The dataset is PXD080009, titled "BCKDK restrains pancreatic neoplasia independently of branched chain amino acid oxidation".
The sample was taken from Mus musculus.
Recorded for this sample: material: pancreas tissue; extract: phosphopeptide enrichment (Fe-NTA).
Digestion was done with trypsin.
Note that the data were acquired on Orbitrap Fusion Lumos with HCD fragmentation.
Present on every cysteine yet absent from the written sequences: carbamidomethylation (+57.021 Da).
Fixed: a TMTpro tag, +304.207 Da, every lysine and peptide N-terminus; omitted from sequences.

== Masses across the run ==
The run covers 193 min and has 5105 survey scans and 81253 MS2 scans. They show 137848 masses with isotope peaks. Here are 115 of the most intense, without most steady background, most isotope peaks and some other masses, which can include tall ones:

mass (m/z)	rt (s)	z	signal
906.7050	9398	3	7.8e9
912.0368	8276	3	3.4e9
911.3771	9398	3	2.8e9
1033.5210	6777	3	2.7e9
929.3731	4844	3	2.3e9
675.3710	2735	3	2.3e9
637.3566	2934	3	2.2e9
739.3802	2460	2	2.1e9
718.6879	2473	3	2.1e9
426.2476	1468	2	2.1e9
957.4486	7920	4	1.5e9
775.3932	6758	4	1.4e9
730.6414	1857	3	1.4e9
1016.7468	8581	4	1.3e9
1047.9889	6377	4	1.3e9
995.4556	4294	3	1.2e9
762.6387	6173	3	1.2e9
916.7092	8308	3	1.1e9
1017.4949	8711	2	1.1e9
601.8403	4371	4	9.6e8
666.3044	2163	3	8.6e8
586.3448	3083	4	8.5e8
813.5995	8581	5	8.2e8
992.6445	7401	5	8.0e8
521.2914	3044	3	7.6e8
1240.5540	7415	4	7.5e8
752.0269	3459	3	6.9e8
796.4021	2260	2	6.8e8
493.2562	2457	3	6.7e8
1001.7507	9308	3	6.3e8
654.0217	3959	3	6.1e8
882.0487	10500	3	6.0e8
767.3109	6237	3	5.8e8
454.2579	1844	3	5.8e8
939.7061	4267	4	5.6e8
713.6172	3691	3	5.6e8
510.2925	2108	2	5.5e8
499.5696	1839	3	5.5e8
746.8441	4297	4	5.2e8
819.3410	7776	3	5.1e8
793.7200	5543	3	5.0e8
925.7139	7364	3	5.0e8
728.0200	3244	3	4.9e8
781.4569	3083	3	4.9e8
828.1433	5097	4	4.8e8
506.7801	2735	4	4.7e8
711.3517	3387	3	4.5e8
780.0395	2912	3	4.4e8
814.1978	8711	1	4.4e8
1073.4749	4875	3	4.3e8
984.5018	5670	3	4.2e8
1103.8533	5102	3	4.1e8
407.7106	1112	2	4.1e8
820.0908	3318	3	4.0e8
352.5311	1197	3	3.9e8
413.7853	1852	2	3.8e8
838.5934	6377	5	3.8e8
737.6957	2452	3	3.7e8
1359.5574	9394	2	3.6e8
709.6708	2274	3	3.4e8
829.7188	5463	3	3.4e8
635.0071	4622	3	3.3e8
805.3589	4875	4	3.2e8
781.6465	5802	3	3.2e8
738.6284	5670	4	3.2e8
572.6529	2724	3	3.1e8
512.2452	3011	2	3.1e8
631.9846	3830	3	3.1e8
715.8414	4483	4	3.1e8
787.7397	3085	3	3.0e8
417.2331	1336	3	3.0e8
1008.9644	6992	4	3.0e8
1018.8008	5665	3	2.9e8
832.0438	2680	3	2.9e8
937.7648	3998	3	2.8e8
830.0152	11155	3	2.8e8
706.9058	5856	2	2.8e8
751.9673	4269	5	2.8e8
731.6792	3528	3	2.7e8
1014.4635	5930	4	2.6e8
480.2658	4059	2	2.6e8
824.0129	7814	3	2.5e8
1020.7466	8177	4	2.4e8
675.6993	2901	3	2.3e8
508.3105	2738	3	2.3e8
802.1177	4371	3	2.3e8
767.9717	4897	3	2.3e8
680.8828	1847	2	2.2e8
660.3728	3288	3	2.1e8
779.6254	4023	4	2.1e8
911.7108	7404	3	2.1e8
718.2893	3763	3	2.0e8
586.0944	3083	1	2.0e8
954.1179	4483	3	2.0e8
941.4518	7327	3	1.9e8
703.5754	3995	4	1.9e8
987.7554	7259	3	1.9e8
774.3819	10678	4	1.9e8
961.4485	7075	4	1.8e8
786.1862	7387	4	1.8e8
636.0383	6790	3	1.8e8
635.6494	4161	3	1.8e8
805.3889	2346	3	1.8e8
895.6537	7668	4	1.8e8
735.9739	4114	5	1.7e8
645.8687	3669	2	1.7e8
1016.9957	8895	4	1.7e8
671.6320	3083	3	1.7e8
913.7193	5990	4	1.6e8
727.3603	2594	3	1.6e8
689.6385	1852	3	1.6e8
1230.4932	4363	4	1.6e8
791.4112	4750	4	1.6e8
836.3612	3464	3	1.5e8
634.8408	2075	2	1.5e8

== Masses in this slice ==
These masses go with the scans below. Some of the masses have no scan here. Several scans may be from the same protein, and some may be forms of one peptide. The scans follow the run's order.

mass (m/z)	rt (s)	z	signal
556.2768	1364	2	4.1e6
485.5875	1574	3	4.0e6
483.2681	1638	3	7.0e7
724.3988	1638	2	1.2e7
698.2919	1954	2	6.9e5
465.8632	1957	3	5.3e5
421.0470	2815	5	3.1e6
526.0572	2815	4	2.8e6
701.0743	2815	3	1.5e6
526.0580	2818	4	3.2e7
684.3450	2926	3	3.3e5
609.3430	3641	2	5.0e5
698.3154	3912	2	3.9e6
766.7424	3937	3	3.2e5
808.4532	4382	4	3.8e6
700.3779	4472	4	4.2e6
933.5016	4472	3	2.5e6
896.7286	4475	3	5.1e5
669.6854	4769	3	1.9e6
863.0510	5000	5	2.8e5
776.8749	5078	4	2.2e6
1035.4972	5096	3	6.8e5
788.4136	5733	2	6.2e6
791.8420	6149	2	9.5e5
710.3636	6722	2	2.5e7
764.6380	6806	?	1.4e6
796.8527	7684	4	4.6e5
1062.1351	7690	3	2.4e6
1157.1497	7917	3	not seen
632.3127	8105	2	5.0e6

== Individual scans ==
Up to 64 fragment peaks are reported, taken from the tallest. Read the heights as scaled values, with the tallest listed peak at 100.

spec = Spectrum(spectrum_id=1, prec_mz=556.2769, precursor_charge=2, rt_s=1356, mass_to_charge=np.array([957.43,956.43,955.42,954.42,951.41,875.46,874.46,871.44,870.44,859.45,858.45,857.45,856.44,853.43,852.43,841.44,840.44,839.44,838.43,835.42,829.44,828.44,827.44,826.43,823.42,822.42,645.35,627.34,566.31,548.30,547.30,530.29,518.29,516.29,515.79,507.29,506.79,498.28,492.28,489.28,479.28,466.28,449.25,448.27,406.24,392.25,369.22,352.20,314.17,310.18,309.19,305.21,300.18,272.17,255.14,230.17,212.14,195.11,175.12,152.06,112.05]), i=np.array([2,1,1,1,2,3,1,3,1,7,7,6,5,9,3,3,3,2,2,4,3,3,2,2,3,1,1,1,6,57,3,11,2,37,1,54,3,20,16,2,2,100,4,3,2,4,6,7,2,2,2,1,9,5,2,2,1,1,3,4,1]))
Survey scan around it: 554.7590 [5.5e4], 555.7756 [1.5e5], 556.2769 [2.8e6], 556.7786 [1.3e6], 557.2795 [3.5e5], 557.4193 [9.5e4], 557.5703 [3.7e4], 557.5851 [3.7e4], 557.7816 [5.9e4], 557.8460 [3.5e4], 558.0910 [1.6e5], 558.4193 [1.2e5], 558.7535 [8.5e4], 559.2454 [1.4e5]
Suggested sequence: SSS[Phospho]PPPR [confident]
Ion assignments: 466.28 = y4; 548.30 = b3-H3PO4; 507.29 = parent-H3PO4 2+; 352.20 = y3-NH3; 369.22 = y3; 272.17 = y2; 392.25 = b1; 449.25 = y4-NH3; 175.12 = y1; 448.27 = y4-H2O; 479.28 = b2; 255.14 = y2-NH3; 305.21 = tag ion; 645.35 = b4-H3PO4; 195.11 = internal PP

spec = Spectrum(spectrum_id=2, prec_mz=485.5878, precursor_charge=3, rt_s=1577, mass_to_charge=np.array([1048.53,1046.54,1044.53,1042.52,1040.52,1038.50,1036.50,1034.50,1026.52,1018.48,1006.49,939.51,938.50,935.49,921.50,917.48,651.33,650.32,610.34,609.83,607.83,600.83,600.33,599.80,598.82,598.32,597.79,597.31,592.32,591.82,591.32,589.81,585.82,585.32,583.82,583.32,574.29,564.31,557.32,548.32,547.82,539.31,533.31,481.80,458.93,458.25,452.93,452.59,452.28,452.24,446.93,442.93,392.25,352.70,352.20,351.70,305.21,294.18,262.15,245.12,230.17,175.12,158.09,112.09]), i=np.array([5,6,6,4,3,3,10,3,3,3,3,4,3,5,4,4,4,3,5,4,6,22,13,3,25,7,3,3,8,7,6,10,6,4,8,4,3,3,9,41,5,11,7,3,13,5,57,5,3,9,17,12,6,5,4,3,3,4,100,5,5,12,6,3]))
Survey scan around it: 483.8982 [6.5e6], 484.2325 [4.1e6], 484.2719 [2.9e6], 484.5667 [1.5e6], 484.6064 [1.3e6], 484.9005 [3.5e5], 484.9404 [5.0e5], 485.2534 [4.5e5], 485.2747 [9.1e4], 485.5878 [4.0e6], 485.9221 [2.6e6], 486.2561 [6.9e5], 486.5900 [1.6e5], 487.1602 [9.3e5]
Suggested sequence: SS[Phospho]SKDSR [possible] / SSS[Phospho]KDSR [unlikely]
Ion assignments, taking the likeliest candidate: 262.15 = y2; 452.93 = parent-H3PO4 3+; 548.32 = b5-H3PO4 2+; 175.12 = y1; 592.32 = b6-H3PO4 2+ M+1; 591.82 = b6-H3PO4 2+; 392.25 = b1; 158.09 = y1-NH3; 245.12 = y2-NH3; 112.09 = immonium R-NH3; 305.21 = tag ion; 597.31 = b5 2+

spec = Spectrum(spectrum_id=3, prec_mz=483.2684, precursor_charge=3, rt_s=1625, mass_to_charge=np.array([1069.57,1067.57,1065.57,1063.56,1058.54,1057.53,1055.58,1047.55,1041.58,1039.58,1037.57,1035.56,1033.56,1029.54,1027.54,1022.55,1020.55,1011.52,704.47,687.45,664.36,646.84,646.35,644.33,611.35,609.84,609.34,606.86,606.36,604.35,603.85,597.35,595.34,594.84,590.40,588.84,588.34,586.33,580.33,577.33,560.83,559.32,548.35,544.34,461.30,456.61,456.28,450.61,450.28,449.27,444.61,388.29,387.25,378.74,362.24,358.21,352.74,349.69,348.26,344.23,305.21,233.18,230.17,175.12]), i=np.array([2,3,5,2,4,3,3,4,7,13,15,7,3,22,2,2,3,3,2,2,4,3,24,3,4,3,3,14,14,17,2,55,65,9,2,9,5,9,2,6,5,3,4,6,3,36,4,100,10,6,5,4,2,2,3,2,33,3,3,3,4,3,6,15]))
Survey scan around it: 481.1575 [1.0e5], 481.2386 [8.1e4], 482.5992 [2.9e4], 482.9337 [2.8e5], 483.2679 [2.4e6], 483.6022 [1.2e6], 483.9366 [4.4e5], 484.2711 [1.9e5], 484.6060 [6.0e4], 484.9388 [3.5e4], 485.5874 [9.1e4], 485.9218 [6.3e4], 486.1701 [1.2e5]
Suggested sequence: GSQS[Phospho]PKR [confident]
Ion assignments: 450.61 = parent-H3PO4 3+; 352.74 = y3 2+; 646.35 = b4-H3PO4; 175.12 = y1; 577.33 = b3; 449.27 = b2; 305.21 = tag ion; 362.24 = b1; 344.23 = y3-NH3 2+; 687.45 = y3-NH3; 387.25 = y4-H3PO4 2+; 590.40 = y2-NH3; 704.47 = y3

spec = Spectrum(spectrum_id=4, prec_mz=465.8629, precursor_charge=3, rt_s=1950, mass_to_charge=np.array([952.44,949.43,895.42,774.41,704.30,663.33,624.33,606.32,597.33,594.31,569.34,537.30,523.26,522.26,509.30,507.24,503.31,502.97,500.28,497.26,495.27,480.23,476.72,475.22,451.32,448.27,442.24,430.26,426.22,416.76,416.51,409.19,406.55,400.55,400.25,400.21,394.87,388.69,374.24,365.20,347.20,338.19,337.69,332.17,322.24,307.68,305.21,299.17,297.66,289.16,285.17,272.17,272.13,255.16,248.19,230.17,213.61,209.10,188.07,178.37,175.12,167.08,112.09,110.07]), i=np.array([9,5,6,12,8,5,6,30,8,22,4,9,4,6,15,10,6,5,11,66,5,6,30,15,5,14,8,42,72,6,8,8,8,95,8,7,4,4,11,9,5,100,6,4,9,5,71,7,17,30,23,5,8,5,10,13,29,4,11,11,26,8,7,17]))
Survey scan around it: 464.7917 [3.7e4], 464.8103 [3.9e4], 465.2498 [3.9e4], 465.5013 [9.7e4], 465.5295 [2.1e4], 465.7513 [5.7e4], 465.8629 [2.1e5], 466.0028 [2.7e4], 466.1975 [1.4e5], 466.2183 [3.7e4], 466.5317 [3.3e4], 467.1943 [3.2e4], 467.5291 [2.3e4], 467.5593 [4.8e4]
Suggested sequence: S[Phospho]YS[Phospho]PAHNR [confident]
Ion assignments: 426.22 = y3; 305.21 = tag ion; 497.26 = y4; 289.16 = y2; 213.61 = y3 2+; 175.12 = y1; 594.31 = y5; 297.66 = y5 2+; 110.07 = immonium H; 537.30 = b2-H3PO4; 409.19 = y3-NH3; 272.13 = y2-NH3; 704.30 = b3-H3PO4; 112.09 = immonium R-NH3; 480.23 = y4-NH3; 663.33 = y6-H3PO4; 332.17 = y6-H3PO4 2+

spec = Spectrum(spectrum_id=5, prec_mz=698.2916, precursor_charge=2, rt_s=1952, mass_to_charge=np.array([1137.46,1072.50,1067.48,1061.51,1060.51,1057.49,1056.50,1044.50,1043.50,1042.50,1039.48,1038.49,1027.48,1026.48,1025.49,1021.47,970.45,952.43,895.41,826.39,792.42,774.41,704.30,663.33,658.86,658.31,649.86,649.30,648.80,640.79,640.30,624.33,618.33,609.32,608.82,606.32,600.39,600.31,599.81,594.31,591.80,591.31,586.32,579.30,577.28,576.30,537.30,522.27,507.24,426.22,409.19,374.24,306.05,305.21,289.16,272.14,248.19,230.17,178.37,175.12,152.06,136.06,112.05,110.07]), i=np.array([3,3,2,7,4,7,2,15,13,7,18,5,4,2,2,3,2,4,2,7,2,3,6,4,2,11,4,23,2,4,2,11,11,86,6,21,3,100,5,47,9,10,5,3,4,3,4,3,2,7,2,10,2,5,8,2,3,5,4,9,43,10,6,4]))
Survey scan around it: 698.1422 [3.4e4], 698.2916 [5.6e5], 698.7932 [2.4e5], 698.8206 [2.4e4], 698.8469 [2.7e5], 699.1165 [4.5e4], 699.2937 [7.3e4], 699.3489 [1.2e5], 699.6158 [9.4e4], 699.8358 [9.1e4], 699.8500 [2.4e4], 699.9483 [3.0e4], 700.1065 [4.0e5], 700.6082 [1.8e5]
The same neutral mass as scan 4, at another charge and at about the same time. Recurring here: that scan's y1, y2, y3 and y5.
Suggested sequence: S[Phospho]YS[Phospho]PAHNR [confident]
Ion assignments: 594.31 = y5; 649.30 = parent-H3PO4 2+; 175.12 = y1; 289.16 = y2; 826.39 = y7-H3PO4; 426.22 = y3; 704.30 = b3-H3PO4; 305.21 = tag ion; 577.28 = y5-NH3; 110.07 = immonium H; 537.30 = b2-H3PO4; 663.33 = y6-H3PO4; 272.14 = y2-NH3; 409.19 = y3-NH3

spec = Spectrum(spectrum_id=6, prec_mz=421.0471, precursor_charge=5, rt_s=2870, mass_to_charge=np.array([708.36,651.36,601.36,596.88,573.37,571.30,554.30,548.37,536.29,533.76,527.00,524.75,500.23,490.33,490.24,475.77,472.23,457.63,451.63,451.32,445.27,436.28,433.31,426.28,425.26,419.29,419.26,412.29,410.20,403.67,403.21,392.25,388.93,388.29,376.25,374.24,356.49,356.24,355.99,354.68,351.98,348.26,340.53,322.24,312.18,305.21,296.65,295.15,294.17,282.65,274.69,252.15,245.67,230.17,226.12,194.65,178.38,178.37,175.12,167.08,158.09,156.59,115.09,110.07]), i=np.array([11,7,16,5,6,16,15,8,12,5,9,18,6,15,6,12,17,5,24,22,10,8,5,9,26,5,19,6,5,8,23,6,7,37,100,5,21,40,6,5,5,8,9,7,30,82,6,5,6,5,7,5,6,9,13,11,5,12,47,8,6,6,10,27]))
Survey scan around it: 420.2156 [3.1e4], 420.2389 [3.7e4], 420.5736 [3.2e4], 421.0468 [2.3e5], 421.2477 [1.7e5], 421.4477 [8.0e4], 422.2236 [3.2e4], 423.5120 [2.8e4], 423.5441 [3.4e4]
Suggested sequence: NKKS[Phospho]PEIHR [confident]
Ion assignments: 305.21 = tag ion; 175.12 = y1; 312.18 = y2; 110.07 = immonium H; 425.26 = y3; 419.26 = b1; 554.30 = y4; 536.29 = y4-H2O; 426.28 = b2 2+; 651.36 = y5; 294.17 = y2-H2O; 158.09 = y1-NH3; 156.59 = y2 2+; 295.15 = y2-NH3

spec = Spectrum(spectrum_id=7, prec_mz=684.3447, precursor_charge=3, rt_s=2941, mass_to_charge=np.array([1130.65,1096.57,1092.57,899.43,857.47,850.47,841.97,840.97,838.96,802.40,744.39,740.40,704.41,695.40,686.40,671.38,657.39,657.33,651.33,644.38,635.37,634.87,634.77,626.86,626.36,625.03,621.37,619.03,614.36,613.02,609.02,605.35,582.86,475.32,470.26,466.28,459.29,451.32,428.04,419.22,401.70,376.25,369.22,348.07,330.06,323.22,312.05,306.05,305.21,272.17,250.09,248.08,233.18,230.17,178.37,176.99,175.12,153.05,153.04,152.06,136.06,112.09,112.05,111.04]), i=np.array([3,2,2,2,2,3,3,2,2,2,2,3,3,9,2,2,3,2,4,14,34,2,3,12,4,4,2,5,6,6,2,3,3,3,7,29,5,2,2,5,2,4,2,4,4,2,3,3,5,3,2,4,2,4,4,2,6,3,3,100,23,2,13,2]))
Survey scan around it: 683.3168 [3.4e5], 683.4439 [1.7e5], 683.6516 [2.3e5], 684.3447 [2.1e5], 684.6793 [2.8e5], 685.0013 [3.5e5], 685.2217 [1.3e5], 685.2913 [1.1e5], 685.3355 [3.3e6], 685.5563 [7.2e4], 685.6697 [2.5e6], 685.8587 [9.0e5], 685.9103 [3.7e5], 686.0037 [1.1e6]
Against scan 1, this peptide measures about 939.47 Da heavier. Recurring here: that scan's y1, y2, y3 and y4.
Suggested sequence: AVQEKSS[Phospho]S[Phospho]PPPR [possible] / AVQEKS[Phospho]SS[Phospho]PPPR [unlikely] / AVQEKS[Phospho]S[Phospho]SPPPR [unlikely]
Ion assignments, taking the likeliest candidate: 466.28 = y4; 175.12 = y1; 305.21 = tag ion; 376.25 = b1; 272.17 = y2; 475.32 = b2; 582.86 = b5 2+; 369.22 = y3; 744.39 = b8-H3PO4 2+; 112.09 = immonium R-NH3

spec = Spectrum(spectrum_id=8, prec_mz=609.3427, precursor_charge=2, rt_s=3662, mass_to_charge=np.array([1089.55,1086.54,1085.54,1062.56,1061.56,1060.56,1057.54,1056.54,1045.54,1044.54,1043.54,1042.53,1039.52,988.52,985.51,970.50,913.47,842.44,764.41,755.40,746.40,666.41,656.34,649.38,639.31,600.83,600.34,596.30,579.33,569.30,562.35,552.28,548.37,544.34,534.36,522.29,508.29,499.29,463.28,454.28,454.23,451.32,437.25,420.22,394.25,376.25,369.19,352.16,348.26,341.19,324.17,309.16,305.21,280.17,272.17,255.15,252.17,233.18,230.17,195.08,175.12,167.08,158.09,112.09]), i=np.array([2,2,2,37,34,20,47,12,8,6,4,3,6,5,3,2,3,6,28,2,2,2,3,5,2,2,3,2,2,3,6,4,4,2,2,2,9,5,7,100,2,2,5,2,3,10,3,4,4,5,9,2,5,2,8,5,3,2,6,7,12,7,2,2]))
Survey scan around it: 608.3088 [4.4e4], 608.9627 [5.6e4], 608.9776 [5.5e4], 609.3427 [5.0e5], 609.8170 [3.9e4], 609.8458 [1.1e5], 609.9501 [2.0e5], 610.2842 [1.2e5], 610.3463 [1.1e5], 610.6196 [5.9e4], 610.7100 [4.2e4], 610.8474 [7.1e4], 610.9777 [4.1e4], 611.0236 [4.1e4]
Suggested sequence: ASVSDLS[Dehydrated]PR [probable]
Ion assignments: 454.28 = y4; 764.41 = b5; 175.12 = y1; 376.25 = b1; 324.17 = y3-NH3; 272.17 = y2; 167.08 = internal S[Dehydrated]P; 463.28 = b2; 842.44 = y8; 562.35 = b3; 341.19 = y3; 437.25 = y4-NH3; 305.21 = tag ion; 255.15 = y2-NH3; 649.38 = b4; 348.26 = a1; 552.28 = y5-NH3; 656.34 = y6; 600.34 = parent-H2O 2+; 569.30 = y5; 639.31 = y6-NH3; 534.36 = a3; 158.09 = y1-NH3; 600.83 = parent-NH3 2+; 112.09 = immonium R-NH3; 755.40 = y7; 544.34 = b3-H2O; 746.40 = b5-H2O; 280.17 = internal LS[Dehydrated]P

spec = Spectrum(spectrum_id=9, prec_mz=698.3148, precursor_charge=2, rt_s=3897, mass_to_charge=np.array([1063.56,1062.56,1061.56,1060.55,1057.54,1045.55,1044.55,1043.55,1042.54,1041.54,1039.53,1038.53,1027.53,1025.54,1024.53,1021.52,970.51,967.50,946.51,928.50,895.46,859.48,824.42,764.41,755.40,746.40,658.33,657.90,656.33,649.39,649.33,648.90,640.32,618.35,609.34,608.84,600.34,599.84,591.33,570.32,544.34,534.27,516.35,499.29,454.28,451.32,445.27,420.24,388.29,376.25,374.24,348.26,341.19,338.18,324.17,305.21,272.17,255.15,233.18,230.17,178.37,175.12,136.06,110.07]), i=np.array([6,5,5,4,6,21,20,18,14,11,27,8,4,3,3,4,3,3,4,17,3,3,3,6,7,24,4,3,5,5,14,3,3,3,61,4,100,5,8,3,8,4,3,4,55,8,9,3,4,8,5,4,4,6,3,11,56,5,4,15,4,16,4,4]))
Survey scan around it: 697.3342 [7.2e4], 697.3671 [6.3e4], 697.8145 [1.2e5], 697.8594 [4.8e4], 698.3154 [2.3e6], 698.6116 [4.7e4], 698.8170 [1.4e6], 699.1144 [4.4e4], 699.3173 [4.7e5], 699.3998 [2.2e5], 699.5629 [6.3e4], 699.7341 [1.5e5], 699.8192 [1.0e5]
Compared with scan 8, this peptide measures about 177.94 Da heavier. Shared peaks include scan 8's b1, y1 and y2.
Suggested sequence: AS[Phospho]VSDLS[Phospho]PR [confident]
Ion assignments: 272.17 = y2; 454.28 = y4-H3PO4; 746.40 = b5-H3PO4; 175.12 = y1; 649.33 = parent-H3PO4 2+; 305.21 = tag ion; 445.27 = b2-H3PO4; 376.25 = b1; 544.34 = b3-H3PO4; 755.40 = y7-H3PO4; 255.15 = y2-NH3; 656.33 = y6-H3PO4; 348.26 = a1; 341.19 = y3-H3PO4; 859.48 = b6-H3PO4

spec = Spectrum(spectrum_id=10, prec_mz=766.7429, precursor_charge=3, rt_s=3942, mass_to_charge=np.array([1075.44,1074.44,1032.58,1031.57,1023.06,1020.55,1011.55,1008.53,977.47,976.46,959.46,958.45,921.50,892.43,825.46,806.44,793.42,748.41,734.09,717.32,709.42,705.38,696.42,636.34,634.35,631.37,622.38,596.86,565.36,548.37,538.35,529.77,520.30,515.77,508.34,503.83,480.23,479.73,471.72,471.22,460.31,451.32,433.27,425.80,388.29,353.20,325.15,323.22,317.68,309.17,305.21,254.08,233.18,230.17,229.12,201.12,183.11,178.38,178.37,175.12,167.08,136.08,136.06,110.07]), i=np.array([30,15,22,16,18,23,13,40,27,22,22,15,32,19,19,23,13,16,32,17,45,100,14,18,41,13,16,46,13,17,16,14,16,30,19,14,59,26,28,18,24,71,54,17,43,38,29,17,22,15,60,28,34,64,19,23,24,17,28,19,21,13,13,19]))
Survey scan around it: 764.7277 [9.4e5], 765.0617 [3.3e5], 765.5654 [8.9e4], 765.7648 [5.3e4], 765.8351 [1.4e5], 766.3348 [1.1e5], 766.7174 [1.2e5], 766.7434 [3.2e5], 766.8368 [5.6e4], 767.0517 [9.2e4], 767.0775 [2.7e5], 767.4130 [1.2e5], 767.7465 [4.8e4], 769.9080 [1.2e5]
Suggested sequence: KLS[Phospho]SADSPDSGNK [probable] / KLSS[Phospho]ADSPDSGNK [unlikely]
Ion assignments, taking the likeliest candidate: 451.32 = y1; 305.21 = tag ion; 596.86 = b6-H3PO4 2+; 709.42 = y4; 1008.53 = y7; 734.09 = parent-H3PO4 3+; 921.50 = y6; 460.31 = b3-H3PO4 2+; 425.80 = b2 2+; 622.38 = y3; 503.83 = b4-H3PO4 2+; 565.36 = y2

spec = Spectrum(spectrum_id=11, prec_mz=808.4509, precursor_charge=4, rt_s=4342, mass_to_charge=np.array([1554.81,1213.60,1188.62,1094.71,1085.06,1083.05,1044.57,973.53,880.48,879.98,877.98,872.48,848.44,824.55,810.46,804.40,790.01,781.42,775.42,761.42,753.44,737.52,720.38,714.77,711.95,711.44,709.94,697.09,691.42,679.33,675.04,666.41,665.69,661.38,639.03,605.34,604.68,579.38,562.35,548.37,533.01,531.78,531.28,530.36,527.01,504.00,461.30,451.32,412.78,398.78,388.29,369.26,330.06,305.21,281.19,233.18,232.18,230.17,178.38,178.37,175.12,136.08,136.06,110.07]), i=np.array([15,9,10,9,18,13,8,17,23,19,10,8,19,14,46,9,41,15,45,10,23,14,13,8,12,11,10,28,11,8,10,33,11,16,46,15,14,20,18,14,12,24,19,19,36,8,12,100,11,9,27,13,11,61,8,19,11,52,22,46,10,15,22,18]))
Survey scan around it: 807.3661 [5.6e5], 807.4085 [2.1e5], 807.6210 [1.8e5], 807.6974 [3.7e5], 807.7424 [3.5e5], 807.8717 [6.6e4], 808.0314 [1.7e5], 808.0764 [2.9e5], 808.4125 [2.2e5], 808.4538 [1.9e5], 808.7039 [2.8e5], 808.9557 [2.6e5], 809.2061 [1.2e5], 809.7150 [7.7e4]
Suggested sequence: KSPVGKS[Phospho]PPATGSAYGSSQK [confident]
Ion assignments: 451.32 = y1; 305.21 = tag ion; 810.46 = y5; 790.01 = b7-H3PO4 2+; 666.41 = y3; 753.44 = y4; 579.38 = y2; 562.35 = y2-NH3; 973.53 = y6; 136.08 = immonium Y; 1554.81 = y13; 737.52 = b1; 824.55 = b2; 369.26 = b1 2+; 720.38 = y12-H2O 2+; 461.30 = b3 2+; 412.78 = b2 2+; 1188.62 = y9; 1044.57 = y7; 504.00 = b6 3+

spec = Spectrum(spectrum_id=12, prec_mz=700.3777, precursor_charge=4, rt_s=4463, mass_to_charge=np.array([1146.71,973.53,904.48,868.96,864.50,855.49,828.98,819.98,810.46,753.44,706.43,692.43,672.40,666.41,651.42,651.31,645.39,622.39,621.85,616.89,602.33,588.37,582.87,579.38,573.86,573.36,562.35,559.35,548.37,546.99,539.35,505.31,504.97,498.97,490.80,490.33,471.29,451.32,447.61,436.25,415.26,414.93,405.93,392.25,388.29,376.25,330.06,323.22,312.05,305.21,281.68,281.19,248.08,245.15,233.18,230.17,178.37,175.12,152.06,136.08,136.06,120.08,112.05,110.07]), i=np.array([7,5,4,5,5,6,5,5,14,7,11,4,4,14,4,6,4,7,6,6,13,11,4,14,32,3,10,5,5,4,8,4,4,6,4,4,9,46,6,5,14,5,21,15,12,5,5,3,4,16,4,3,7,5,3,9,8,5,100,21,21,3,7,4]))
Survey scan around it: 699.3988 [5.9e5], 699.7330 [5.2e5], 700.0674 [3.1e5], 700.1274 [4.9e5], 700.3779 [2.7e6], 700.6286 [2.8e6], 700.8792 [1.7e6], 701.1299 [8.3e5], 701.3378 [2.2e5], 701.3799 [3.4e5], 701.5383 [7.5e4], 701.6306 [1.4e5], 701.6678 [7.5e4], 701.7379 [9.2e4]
Against scan 11, the neutral mass is about 432.29 Da lighter. The peaks in common include that scan's y1, y2, y3, y4, y5 and y6. Shifted by that mass: that scan's b2 to 392.25 (b1 here).
Suggested sequence: SPVGKS[Phospho]PPATGSAYGSSQK [confident]
Ion assignments: 451.32 = y1; 573.86 = b6-H3PO4 2+; 136.08 = immonium Y; 305.21 = tag ion; 392.25 = b1; 666.41 = y3; 810.46 = y5; 579.38 = y2; 706.43 = b9-H3PO4 2+; 588.37 = b3; 562.35 = y2-NH3; 471.29 = b2-H2O; 539.35 = b5 2+; 753.44 = y4; 622.39 = b7-H3PO4 2+; 1146.71 = b6-H3PO4; 864.50 = b13-H3PO4 2+; 973.53 = y6; 828.98 = b12-H3PO4 2+; 868.96 = b12-H2O 2+; 281.68 = y2-NH3 2+; 645.39 = b4; 904.48 = b13-H2O 2+; 490.33 = internal GK

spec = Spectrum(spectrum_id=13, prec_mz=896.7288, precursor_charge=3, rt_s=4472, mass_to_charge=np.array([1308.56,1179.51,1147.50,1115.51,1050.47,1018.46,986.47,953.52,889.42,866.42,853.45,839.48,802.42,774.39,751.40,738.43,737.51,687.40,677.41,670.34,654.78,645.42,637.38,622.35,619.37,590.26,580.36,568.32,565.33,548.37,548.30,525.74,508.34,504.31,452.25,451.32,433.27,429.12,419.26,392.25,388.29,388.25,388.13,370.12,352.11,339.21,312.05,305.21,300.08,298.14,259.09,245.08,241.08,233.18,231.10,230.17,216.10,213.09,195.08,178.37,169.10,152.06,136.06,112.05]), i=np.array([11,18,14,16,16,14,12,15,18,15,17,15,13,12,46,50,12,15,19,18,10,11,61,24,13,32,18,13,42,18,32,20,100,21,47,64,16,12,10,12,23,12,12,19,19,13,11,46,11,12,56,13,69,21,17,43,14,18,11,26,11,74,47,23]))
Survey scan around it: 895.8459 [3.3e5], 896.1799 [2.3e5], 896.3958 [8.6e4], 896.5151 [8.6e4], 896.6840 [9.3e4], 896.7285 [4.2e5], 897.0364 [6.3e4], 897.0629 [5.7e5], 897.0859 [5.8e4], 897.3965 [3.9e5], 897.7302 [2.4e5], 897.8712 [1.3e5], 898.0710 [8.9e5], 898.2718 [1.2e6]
Suggested sequence: M[Oxidation]LGEDS[Phospho]DEEEEANTTEGK [confident]
Ion assignments: 508.34 = y2; 451.32 = y1; 637.38 = y3; 738.43 = y4; 452.25 = b1; 751.40 = b4; 305.21 = tag ion; 565.33 = b2; 622.35 = b3; 370.12 = internal EEE-H2O; 1179.51 = b8-H3PO4; 1050.47 = b7-H3PO4; 866.42 = b5; 687.40 = b4-CH4SO; 839.48 = y5; 953.52 = y6; 619.37 = y3-H2O; 802.42 = b5-CH4SO; 388.13 = internal EEE; 1308.56 = b9-H3PO4

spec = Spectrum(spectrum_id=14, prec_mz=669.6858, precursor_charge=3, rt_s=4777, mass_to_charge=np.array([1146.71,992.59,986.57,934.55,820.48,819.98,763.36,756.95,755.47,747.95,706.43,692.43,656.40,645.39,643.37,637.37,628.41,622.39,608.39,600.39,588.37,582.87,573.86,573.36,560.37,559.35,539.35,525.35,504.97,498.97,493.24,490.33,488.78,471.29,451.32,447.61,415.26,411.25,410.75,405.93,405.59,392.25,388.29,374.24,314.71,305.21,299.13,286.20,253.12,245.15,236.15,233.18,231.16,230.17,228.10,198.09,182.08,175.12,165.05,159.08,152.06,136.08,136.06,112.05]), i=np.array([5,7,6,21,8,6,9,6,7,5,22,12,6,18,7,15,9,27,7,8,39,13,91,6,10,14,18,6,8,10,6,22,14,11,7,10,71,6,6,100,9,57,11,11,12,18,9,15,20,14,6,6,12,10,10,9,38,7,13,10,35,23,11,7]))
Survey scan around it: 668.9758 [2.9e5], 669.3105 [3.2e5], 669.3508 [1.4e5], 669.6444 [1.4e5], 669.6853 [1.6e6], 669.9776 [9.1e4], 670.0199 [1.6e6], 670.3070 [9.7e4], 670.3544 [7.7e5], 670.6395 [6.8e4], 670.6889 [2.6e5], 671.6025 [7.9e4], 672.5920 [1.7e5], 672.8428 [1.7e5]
Relative to scan 12, this peptide measures about 791.45 Da lighter. Recurring here: that scan's b1, b3, b4 and b5 2+. Moved by the same mass: scan 12's y6 to 182.08 (y1 here).
Suggested sequence: SPVGKS[Phospho]PPATGSAY [confident]
Ion assignments: 573.86 = b6-H3PO4 2+; 392.25 = b1; 588.37 = b3; 182.08 = y1; 622.39 = b7-H3PO4 2+; 136.08 = immonium Y; 706.43 = b9-H3PO4 2+; 253.12 = y2; 645.39 = b4; 539.35 = b5 2+; 305.21 = tag ion; 471.29 = b2-H2O; 560.37 = a3; 763.36 = y8; 756.95 = b10-H3PO4 2+; 1146.71 = b6-H3PO4

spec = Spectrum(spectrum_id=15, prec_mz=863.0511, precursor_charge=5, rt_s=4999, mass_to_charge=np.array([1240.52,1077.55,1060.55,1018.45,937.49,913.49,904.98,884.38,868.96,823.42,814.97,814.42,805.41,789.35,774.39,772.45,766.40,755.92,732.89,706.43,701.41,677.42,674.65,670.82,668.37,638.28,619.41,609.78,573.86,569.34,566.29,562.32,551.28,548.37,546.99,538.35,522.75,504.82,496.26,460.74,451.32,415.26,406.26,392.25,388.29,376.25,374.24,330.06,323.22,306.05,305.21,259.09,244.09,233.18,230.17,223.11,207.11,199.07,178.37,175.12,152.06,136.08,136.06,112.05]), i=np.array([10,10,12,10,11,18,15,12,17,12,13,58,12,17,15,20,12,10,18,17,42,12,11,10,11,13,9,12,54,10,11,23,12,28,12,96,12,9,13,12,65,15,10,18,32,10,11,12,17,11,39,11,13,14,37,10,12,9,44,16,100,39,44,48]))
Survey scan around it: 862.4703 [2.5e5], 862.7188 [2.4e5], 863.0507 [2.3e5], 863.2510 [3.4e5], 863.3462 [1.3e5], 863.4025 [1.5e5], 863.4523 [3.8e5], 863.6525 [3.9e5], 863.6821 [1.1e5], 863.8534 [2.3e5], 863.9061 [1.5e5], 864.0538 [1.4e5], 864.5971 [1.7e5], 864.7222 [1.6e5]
Suggested sequence: SPVGKS[Phospho]PPATGSAYGSSQKEESAASGGAAYSK [probable]
Ion assignments: 538.35 = y2; 451.32 = y1; 573.86 = b6-H3PO4 2+; 701.41 = y3; 136.08 = immonium Y; 305.21 = tag ion; 772.45 = y4; 392.25 = b1; 913.49 = b13 2+; 706.43 = b9-H3PO4 2+; 868.96 = b12-H2O 2+; 904.98 = b13-NH3 2+

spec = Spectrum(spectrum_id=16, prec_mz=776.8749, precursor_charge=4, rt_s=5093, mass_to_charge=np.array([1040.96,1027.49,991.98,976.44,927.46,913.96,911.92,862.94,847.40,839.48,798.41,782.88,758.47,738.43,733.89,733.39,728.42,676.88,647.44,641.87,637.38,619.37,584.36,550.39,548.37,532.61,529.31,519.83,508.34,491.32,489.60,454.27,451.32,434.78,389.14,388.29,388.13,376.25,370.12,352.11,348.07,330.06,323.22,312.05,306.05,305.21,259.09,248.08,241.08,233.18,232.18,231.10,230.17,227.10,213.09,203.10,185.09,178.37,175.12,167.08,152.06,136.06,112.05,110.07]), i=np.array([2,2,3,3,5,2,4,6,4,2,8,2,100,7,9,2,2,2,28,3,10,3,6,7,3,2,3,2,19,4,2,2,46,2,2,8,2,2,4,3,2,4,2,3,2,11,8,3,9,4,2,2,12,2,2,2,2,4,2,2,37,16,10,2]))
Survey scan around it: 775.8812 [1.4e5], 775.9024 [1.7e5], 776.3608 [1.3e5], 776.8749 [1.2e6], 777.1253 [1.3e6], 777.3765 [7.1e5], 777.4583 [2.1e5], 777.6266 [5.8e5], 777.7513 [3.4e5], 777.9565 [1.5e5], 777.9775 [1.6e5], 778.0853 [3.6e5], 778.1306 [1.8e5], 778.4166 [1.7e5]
Against scan 13, this peptide measures about 416.31 Da heavier. Shared peaks include that scan's y1, y2, y3, y4 and y5.
Suggested sequence: KMLGEDS[Phospho]DEEEEANTTEGK [confident]
Ion assignments: 451.32 = y1; 508.34 = y2; 305.21 = tag ion; 637.38 = y3; 733.89 = b8-H3PO4 2+; 798.41 = b9-H3PO4 2+; 738.43 = y4; 862.94 = b10-H3PO4 2+; 584.36 = b5 2+; 927.46 = b11-H3PO4 2+; 491.32 = b3 2+; 370.12 = internal EEE-H2O; 911.92 = b10 2+; 847.40 = b9 2+; 641.87 = b6 2+; 991.98 = b12-H3PO4 2+; 976.44 = b11 2+; 619.37 = y3-H2O; 434.78 = b2 2+; 782.88 = b8 2+; 519.83 = b4 2+; 1040.96 = b12 2+; 839.48 = y5; 1027.49 = b13-H3PO4 2+; 388.13 = internal EEE

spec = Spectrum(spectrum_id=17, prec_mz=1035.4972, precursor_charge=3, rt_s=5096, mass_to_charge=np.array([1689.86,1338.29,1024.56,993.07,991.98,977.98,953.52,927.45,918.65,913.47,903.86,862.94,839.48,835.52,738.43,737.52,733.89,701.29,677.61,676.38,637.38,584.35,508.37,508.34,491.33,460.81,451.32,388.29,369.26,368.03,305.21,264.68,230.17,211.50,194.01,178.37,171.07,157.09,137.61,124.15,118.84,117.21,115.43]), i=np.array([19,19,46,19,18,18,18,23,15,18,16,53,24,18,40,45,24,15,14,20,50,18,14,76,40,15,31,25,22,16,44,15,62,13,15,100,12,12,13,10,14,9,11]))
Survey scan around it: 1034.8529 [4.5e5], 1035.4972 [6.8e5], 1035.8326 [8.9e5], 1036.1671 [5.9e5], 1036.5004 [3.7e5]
Same neutral mass as scan 16, in a different charge state and at about the same time. The peaks in common include that scan's b3 2+, b5 2+, y1, y2, y3, y4 and y5.
Suggested sequence: KMLGEDS[Phospho]DEEEEANTTEGK [confident]
Ion assignments: 508.34 = y2; 862.94 = b10-H3PO4 2+; 637.38 = y3; 1024.56 = y7; 737.52 = b1; 305.21 = tag ion; 738.43 = y4; 491.33 = b3 2+; 451.32 = y1; 733.89 = b8-H3PO4 2+; 839.48 = y5; 927.45 = b11-H3PO4 2+; 369.26 = b1 2+; 676.38 = b7-H3PO4 2+; 953.52 = y6; 991.98 = b12-H3PO4 2+; 584.35 = b5 2+

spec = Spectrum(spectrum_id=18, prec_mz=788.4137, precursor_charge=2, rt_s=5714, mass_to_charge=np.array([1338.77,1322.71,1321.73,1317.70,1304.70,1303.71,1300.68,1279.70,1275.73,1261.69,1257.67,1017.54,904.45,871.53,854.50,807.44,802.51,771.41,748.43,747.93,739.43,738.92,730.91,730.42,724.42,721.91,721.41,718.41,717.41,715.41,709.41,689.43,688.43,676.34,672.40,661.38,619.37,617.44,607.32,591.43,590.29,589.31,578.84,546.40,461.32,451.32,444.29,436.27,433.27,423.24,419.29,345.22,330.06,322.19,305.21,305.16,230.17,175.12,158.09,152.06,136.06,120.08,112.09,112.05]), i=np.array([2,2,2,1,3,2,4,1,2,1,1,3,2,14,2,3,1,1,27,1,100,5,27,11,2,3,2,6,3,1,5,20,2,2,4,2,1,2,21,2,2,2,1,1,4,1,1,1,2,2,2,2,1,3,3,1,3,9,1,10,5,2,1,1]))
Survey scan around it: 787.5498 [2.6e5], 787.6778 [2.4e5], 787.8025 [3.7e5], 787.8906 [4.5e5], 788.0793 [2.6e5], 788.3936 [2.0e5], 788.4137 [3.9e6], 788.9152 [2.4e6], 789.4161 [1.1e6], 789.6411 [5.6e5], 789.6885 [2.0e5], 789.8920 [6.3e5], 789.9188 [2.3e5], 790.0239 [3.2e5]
Suggested sequence: RIDIS[Phospho]PSTFR [confident]
Ion assignments: 739.43 = parent-H3PO4 2+; 607.32 = y5; 689.43 = b3; 871.53 = b5-H3PO4; 175.12 = y1; 461.32 = b1; 672.40 = b3-NH3; 1017.54 = y9-H3PO4; 305.21 = tag ion; 322.19 = y2; 589.31 = y5-H2O; 590.29 = y5-NH3; 676.34 = y6-H3PO4; 120.08 = immonium F; 904.45 = y8-H3PO4; 423.24 = y3; 802.51 = b4; 305.16 = y2-NH3; 578.84 = b8-H3PO4 2+; 436.27 = b5-H3PO4 2+; 112.09 = immonium R-NH3; 546.40 = a2; 158.09 = y1-NH3

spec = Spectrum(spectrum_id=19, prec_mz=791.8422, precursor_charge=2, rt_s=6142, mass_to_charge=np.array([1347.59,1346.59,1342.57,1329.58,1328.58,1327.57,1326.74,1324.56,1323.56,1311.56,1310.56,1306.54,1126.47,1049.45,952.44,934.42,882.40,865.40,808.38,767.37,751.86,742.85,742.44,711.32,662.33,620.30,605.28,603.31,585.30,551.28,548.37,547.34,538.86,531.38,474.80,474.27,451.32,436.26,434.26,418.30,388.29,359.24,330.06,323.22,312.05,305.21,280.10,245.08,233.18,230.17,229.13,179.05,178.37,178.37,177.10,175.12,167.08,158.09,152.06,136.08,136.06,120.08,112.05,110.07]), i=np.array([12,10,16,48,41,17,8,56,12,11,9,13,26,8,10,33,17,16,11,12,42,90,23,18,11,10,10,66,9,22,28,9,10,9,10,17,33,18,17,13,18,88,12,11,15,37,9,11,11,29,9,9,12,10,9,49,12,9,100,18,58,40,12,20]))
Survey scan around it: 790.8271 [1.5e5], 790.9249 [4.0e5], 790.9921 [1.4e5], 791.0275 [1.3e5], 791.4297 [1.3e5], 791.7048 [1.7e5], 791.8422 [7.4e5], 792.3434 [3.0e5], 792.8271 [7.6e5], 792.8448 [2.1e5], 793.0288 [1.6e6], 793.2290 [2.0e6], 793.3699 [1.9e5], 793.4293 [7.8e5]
Suggested sequence: MDS[Phospho]FDEDLAR [confident]
Ion assignments: 742.85 = parent-H3PO4 2+; 359.24 = y3; 603.31 = y5; 175.12 = y1; 120.08 = immonium F; 305.21 = tag ion; 934.42 = y8-H3PO4; 1126.47 = b7-H3PO4; 551.28 = b2; 436.26 = b1; 474.27 = y4; 882.40 = b5-H3PO4; 865.40 = y7; 767.37 = b4-H3PO4; 620.30 = b3-H3PO4; 585.30 = y5-H2O; 229.13 = y2-NH3; 158.09 = y1-NH3; 1049.45 = y9-H3PO4

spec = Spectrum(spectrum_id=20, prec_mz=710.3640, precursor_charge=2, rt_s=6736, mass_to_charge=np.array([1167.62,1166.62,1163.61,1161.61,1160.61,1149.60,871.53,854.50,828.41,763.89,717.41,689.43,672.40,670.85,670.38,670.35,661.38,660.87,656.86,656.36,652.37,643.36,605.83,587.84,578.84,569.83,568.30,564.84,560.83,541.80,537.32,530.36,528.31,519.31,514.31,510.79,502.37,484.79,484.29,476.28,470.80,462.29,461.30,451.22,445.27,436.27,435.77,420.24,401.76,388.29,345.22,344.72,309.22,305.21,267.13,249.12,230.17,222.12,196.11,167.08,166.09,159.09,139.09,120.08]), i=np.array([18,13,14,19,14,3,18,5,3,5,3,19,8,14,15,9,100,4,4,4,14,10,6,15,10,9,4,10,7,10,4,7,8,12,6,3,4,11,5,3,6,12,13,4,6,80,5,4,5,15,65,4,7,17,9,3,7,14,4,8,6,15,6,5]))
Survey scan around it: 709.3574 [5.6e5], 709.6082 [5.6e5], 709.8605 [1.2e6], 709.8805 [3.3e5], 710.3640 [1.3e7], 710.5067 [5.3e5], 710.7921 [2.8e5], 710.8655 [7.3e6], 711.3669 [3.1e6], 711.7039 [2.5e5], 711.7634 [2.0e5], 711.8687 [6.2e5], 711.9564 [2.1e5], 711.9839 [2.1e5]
Compared with scan 18, the neutral mass is about 156.10 Da lighter. The peaks in common include scan 18's b3. Moved by the same mass: that scan's y2 to 166.09 (y1 here), y3 to 267.13 (y2 here), y5 to 451.22 (y4 here).
Suggested sequence: RIDIS[Phospho]PSTF [confident]
Ion assignments: 661.38 = parent-H3PO4 2+; 436.27 = b5-H3PO4 2+; 689.43 = b3; 871.53 = b5-H3PO4; 305.21 = tag ion; 484.79 = b6-H3PO4 2+; 578.84 = b8-H3PO4 2+; 267.13 = y2; 528.31 = b7-H3PO4 2+; 672.40 = b3-NH3; 166.09 = y1; 401.76 = b4 2+; 120.08 = immonium F; 451.22 = y4; 568.30 = b7-H2O 2+; 249.12 = y2-H2O

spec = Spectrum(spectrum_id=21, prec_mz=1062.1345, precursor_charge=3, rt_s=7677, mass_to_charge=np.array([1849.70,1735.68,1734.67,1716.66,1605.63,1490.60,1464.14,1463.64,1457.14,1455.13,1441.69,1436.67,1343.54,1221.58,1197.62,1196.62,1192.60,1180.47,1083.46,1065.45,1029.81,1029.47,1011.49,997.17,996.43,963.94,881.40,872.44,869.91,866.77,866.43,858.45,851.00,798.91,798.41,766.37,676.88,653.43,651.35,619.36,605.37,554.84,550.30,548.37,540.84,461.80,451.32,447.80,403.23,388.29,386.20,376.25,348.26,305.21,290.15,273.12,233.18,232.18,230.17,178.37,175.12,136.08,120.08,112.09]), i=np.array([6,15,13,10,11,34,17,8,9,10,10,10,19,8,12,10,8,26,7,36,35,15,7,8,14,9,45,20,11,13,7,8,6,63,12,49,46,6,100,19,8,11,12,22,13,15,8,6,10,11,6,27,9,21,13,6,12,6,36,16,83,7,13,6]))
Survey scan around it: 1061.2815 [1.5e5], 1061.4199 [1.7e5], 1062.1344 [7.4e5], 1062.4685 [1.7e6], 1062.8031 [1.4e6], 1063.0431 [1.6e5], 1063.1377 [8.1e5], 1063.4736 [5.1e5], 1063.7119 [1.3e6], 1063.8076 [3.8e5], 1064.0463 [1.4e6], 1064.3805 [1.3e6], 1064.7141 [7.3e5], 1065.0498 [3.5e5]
Suggested sequence: AKNWEDEDFYDS[Phospho]DDDTFLDR [confident]
Ion assignments: 651.35 = y5; 175.12 = y1; 798.91 = b8 2+; 766.37 = y6; 676.88 = b6 2+; 881.40 = y7; 1065.45 = y9-H3PO4; 1029.81 = parent-H3PO4 3+ M+1; 1490.60 = y12-H3PO4; 376.25 = b1; 1180.47 = y10-H3PO4; 305.21 = tag ion; 872.44 = b9 2+; 1343.54 = y11-H3PO4; 619.36 = b5 2+; 1735.68 = y14-H3PO4 M+1; 1029.47 = parent-H3PO4 3+; 461.80 = b3 2+; 996.43 = y8; 1734.67 = y14-H3PO4; 120.08 = immonium F; 290.15 = y2; 550.30 = y4; 1605.63 = y13-H3PO4; 554.84 = b4 2+; 403.23 = y3; 348.26 = a1; 1011.49 = b11 2+; 136.08 = immonium Y; 112.09 = immonium R-NH3; 273.12 = y2-NH3; 1849.70 = y15-H3PO4; 386.20 = y3-NH3

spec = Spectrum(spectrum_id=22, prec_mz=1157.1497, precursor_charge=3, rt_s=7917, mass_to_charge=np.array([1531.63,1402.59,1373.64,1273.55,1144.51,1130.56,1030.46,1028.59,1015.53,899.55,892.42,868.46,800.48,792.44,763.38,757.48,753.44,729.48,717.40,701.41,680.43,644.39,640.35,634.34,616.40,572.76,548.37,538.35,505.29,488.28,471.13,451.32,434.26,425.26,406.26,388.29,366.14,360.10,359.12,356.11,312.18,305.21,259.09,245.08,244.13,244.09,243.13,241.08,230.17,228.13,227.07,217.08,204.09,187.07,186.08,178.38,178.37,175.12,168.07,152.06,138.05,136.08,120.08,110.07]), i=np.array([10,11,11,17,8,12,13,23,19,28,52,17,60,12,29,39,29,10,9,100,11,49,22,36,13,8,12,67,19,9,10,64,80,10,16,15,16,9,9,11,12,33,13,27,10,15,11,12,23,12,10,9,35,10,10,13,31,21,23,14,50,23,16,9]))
Suggested sequence: unknown

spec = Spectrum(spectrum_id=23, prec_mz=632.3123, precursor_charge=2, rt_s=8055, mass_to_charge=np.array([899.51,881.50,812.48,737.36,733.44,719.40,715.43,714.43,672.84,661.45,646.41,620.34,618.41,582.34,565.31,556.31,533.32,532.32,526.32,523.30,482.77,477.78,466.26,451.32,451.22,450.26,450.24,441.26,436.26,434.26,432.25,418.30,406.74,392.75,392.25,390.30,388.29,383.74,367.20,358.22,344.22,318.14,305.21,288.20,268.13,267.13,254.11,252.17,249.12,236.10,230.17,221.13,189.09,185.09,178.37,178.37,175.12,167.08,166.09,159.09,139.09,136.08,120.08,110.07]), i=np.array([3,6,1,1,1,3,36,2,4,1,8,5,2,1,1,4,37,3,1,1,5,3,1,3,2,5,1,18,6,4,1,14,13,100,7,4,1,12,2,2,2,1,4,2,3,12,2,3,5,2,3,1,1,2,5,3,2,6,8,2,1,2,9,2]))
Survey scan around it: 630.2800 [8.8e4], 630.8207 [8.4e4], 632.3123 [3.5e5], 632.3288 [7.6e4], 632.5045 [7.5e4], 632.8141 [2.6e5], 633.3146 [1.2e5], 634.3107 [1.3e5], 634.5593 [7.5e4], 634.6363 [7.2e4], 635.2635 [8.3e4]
Relative to scan 20, this peptide measures about 156.10 Da lighter. Recurring here: scan 20's y1, y2 and y4. Moved by the same mass: scan 20's b3 to 533.32 (b2 here).
Suggested sequence: IDIS[Phospho]PSTF [confident]
Ion assignments: 533.32 = b2; 715.43 = b4-H3PO4; 418.30 = b1; 267.13 = y2; 120.08 = immonium F; 166.09 = y1; 646.41 = b3; 249.12 = y2-H2O; 390.30 = a1; 305.21 = tag ion; 899.51 = b6-H3PO4; 451.22 = y4; 618.41 = a3; 812.48 = b5-H3PO4

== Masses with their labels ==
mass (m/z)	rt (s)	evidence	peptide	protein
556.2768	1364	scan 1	SSS[Phospho]PPPR	Thrap3 (or a close relative)
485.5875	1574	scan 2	SS[Phospho]SKDSR (site uncertain)	Thrap3
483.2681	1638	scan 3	GSQS[Phospho]PKR	Thrap3
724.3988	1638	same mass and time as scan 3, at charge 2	GSQS[Phospho]PKR	Thrap3
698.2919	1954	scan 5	S[Phospho]YS[Phospho]PAHNR	Thrap3
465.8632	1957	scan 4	S[Phospho]YS[Phospho]PAHNR	Thrap3
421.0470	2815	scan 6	NKKS[Phospho]PEIHR	Thrap3
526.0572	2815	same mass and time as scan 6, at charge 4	NKKS[Phospho]PEIHR	Thrap3
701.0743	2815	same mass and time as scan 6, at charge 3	NKKS[Phospho]PEIHR	Thrap3
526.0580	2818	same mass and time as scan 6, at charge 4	NKKS[Phospho]PEIHR	Thrap3
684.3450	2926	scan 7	AVQEKSS[Phospho]S[Phospho]PPPR (site uncertain)	Thrap3
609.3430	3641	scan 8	ASVSDLS[Dehydrated]PR	Thrap3
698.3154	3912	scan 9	AS[Phospho]VSDLS[Phospho]PR	Thrap3
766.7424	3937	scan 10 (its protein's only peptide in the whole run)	KLS[Phospho]SADSPDSGNK (site uncertain)	Skt (rests on one peptide)
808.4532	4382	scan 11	KSPVGKS[Phospho]PPATGSAYGSSQK	Thrap3
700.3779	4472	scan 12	SPVGKS[Phospho]PPATGSAYGSSQK	Thrap3
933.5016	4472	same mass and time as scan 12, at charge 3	SPVGKS[Phospho]PPATGSAYGSSQK	Thrap3
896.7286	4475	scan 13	M[Oxidation]LGEDS[Phospho]DEEEEANTTEGK	Slc4a1ap
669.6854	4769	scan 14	SPVGKS[Phospho]PPATGSAY	Thrap3
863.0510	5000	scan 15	SPVGKS[Phospho]PPATGSAYGSSQKEESAASGGAAYSK	Thrap3
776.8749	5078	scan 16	KMLGEDS[Phospho]DEEEEANTTEGK	Slc4a1ap
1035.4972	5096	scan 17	KMLGEDS[Phospho]DEEEEANTTEGK	Slc4a1ap
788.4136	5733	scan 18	RIDIS[Phospho]PSTFR	Thrap3
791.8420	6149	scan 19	MDS[Phospho]FDEDLAR	Thrap3
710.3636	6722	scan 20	RIDIS[Phospho]PSTF	Thrap3
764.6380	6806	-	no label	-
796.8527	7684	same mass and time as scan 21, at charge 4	AKNWEDEDFYDS[Phospho]DDDTFLDR	Slc4a1ap
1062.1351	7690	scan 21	AKNWEDEDFYDS[Phospho]DDDTFLDR	Slc4a1ap
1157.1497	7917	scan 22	no label	-
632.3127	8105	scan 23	IDIS[Phospho]PSTF	Thrap3

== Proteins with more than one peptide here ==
- Scans 1, 2, 3, 4, 5, 6, 7, 8, 9, 11, 12, 14, 15, 18, 19, 20 and 23: 15 peptides of Thyroid hormone receptor-associated protein 3 (Thrap3, Q569Z6). These scans cover residues 53-60, 182-188, 237-245, 314-346, 402-408, 525-536, 570-579 and 666-684 of its 951 residues. 1 of the peptides could also come from a close relative.
- Scans 13, 16, 17 and 21: 3 peptides of Solute carrier family 4 (anion exchanger), member 1, adaptor protein (Slc4a1ap, E9PX68). These scans cover residues 252-270 and 401-420 of its 744 residues.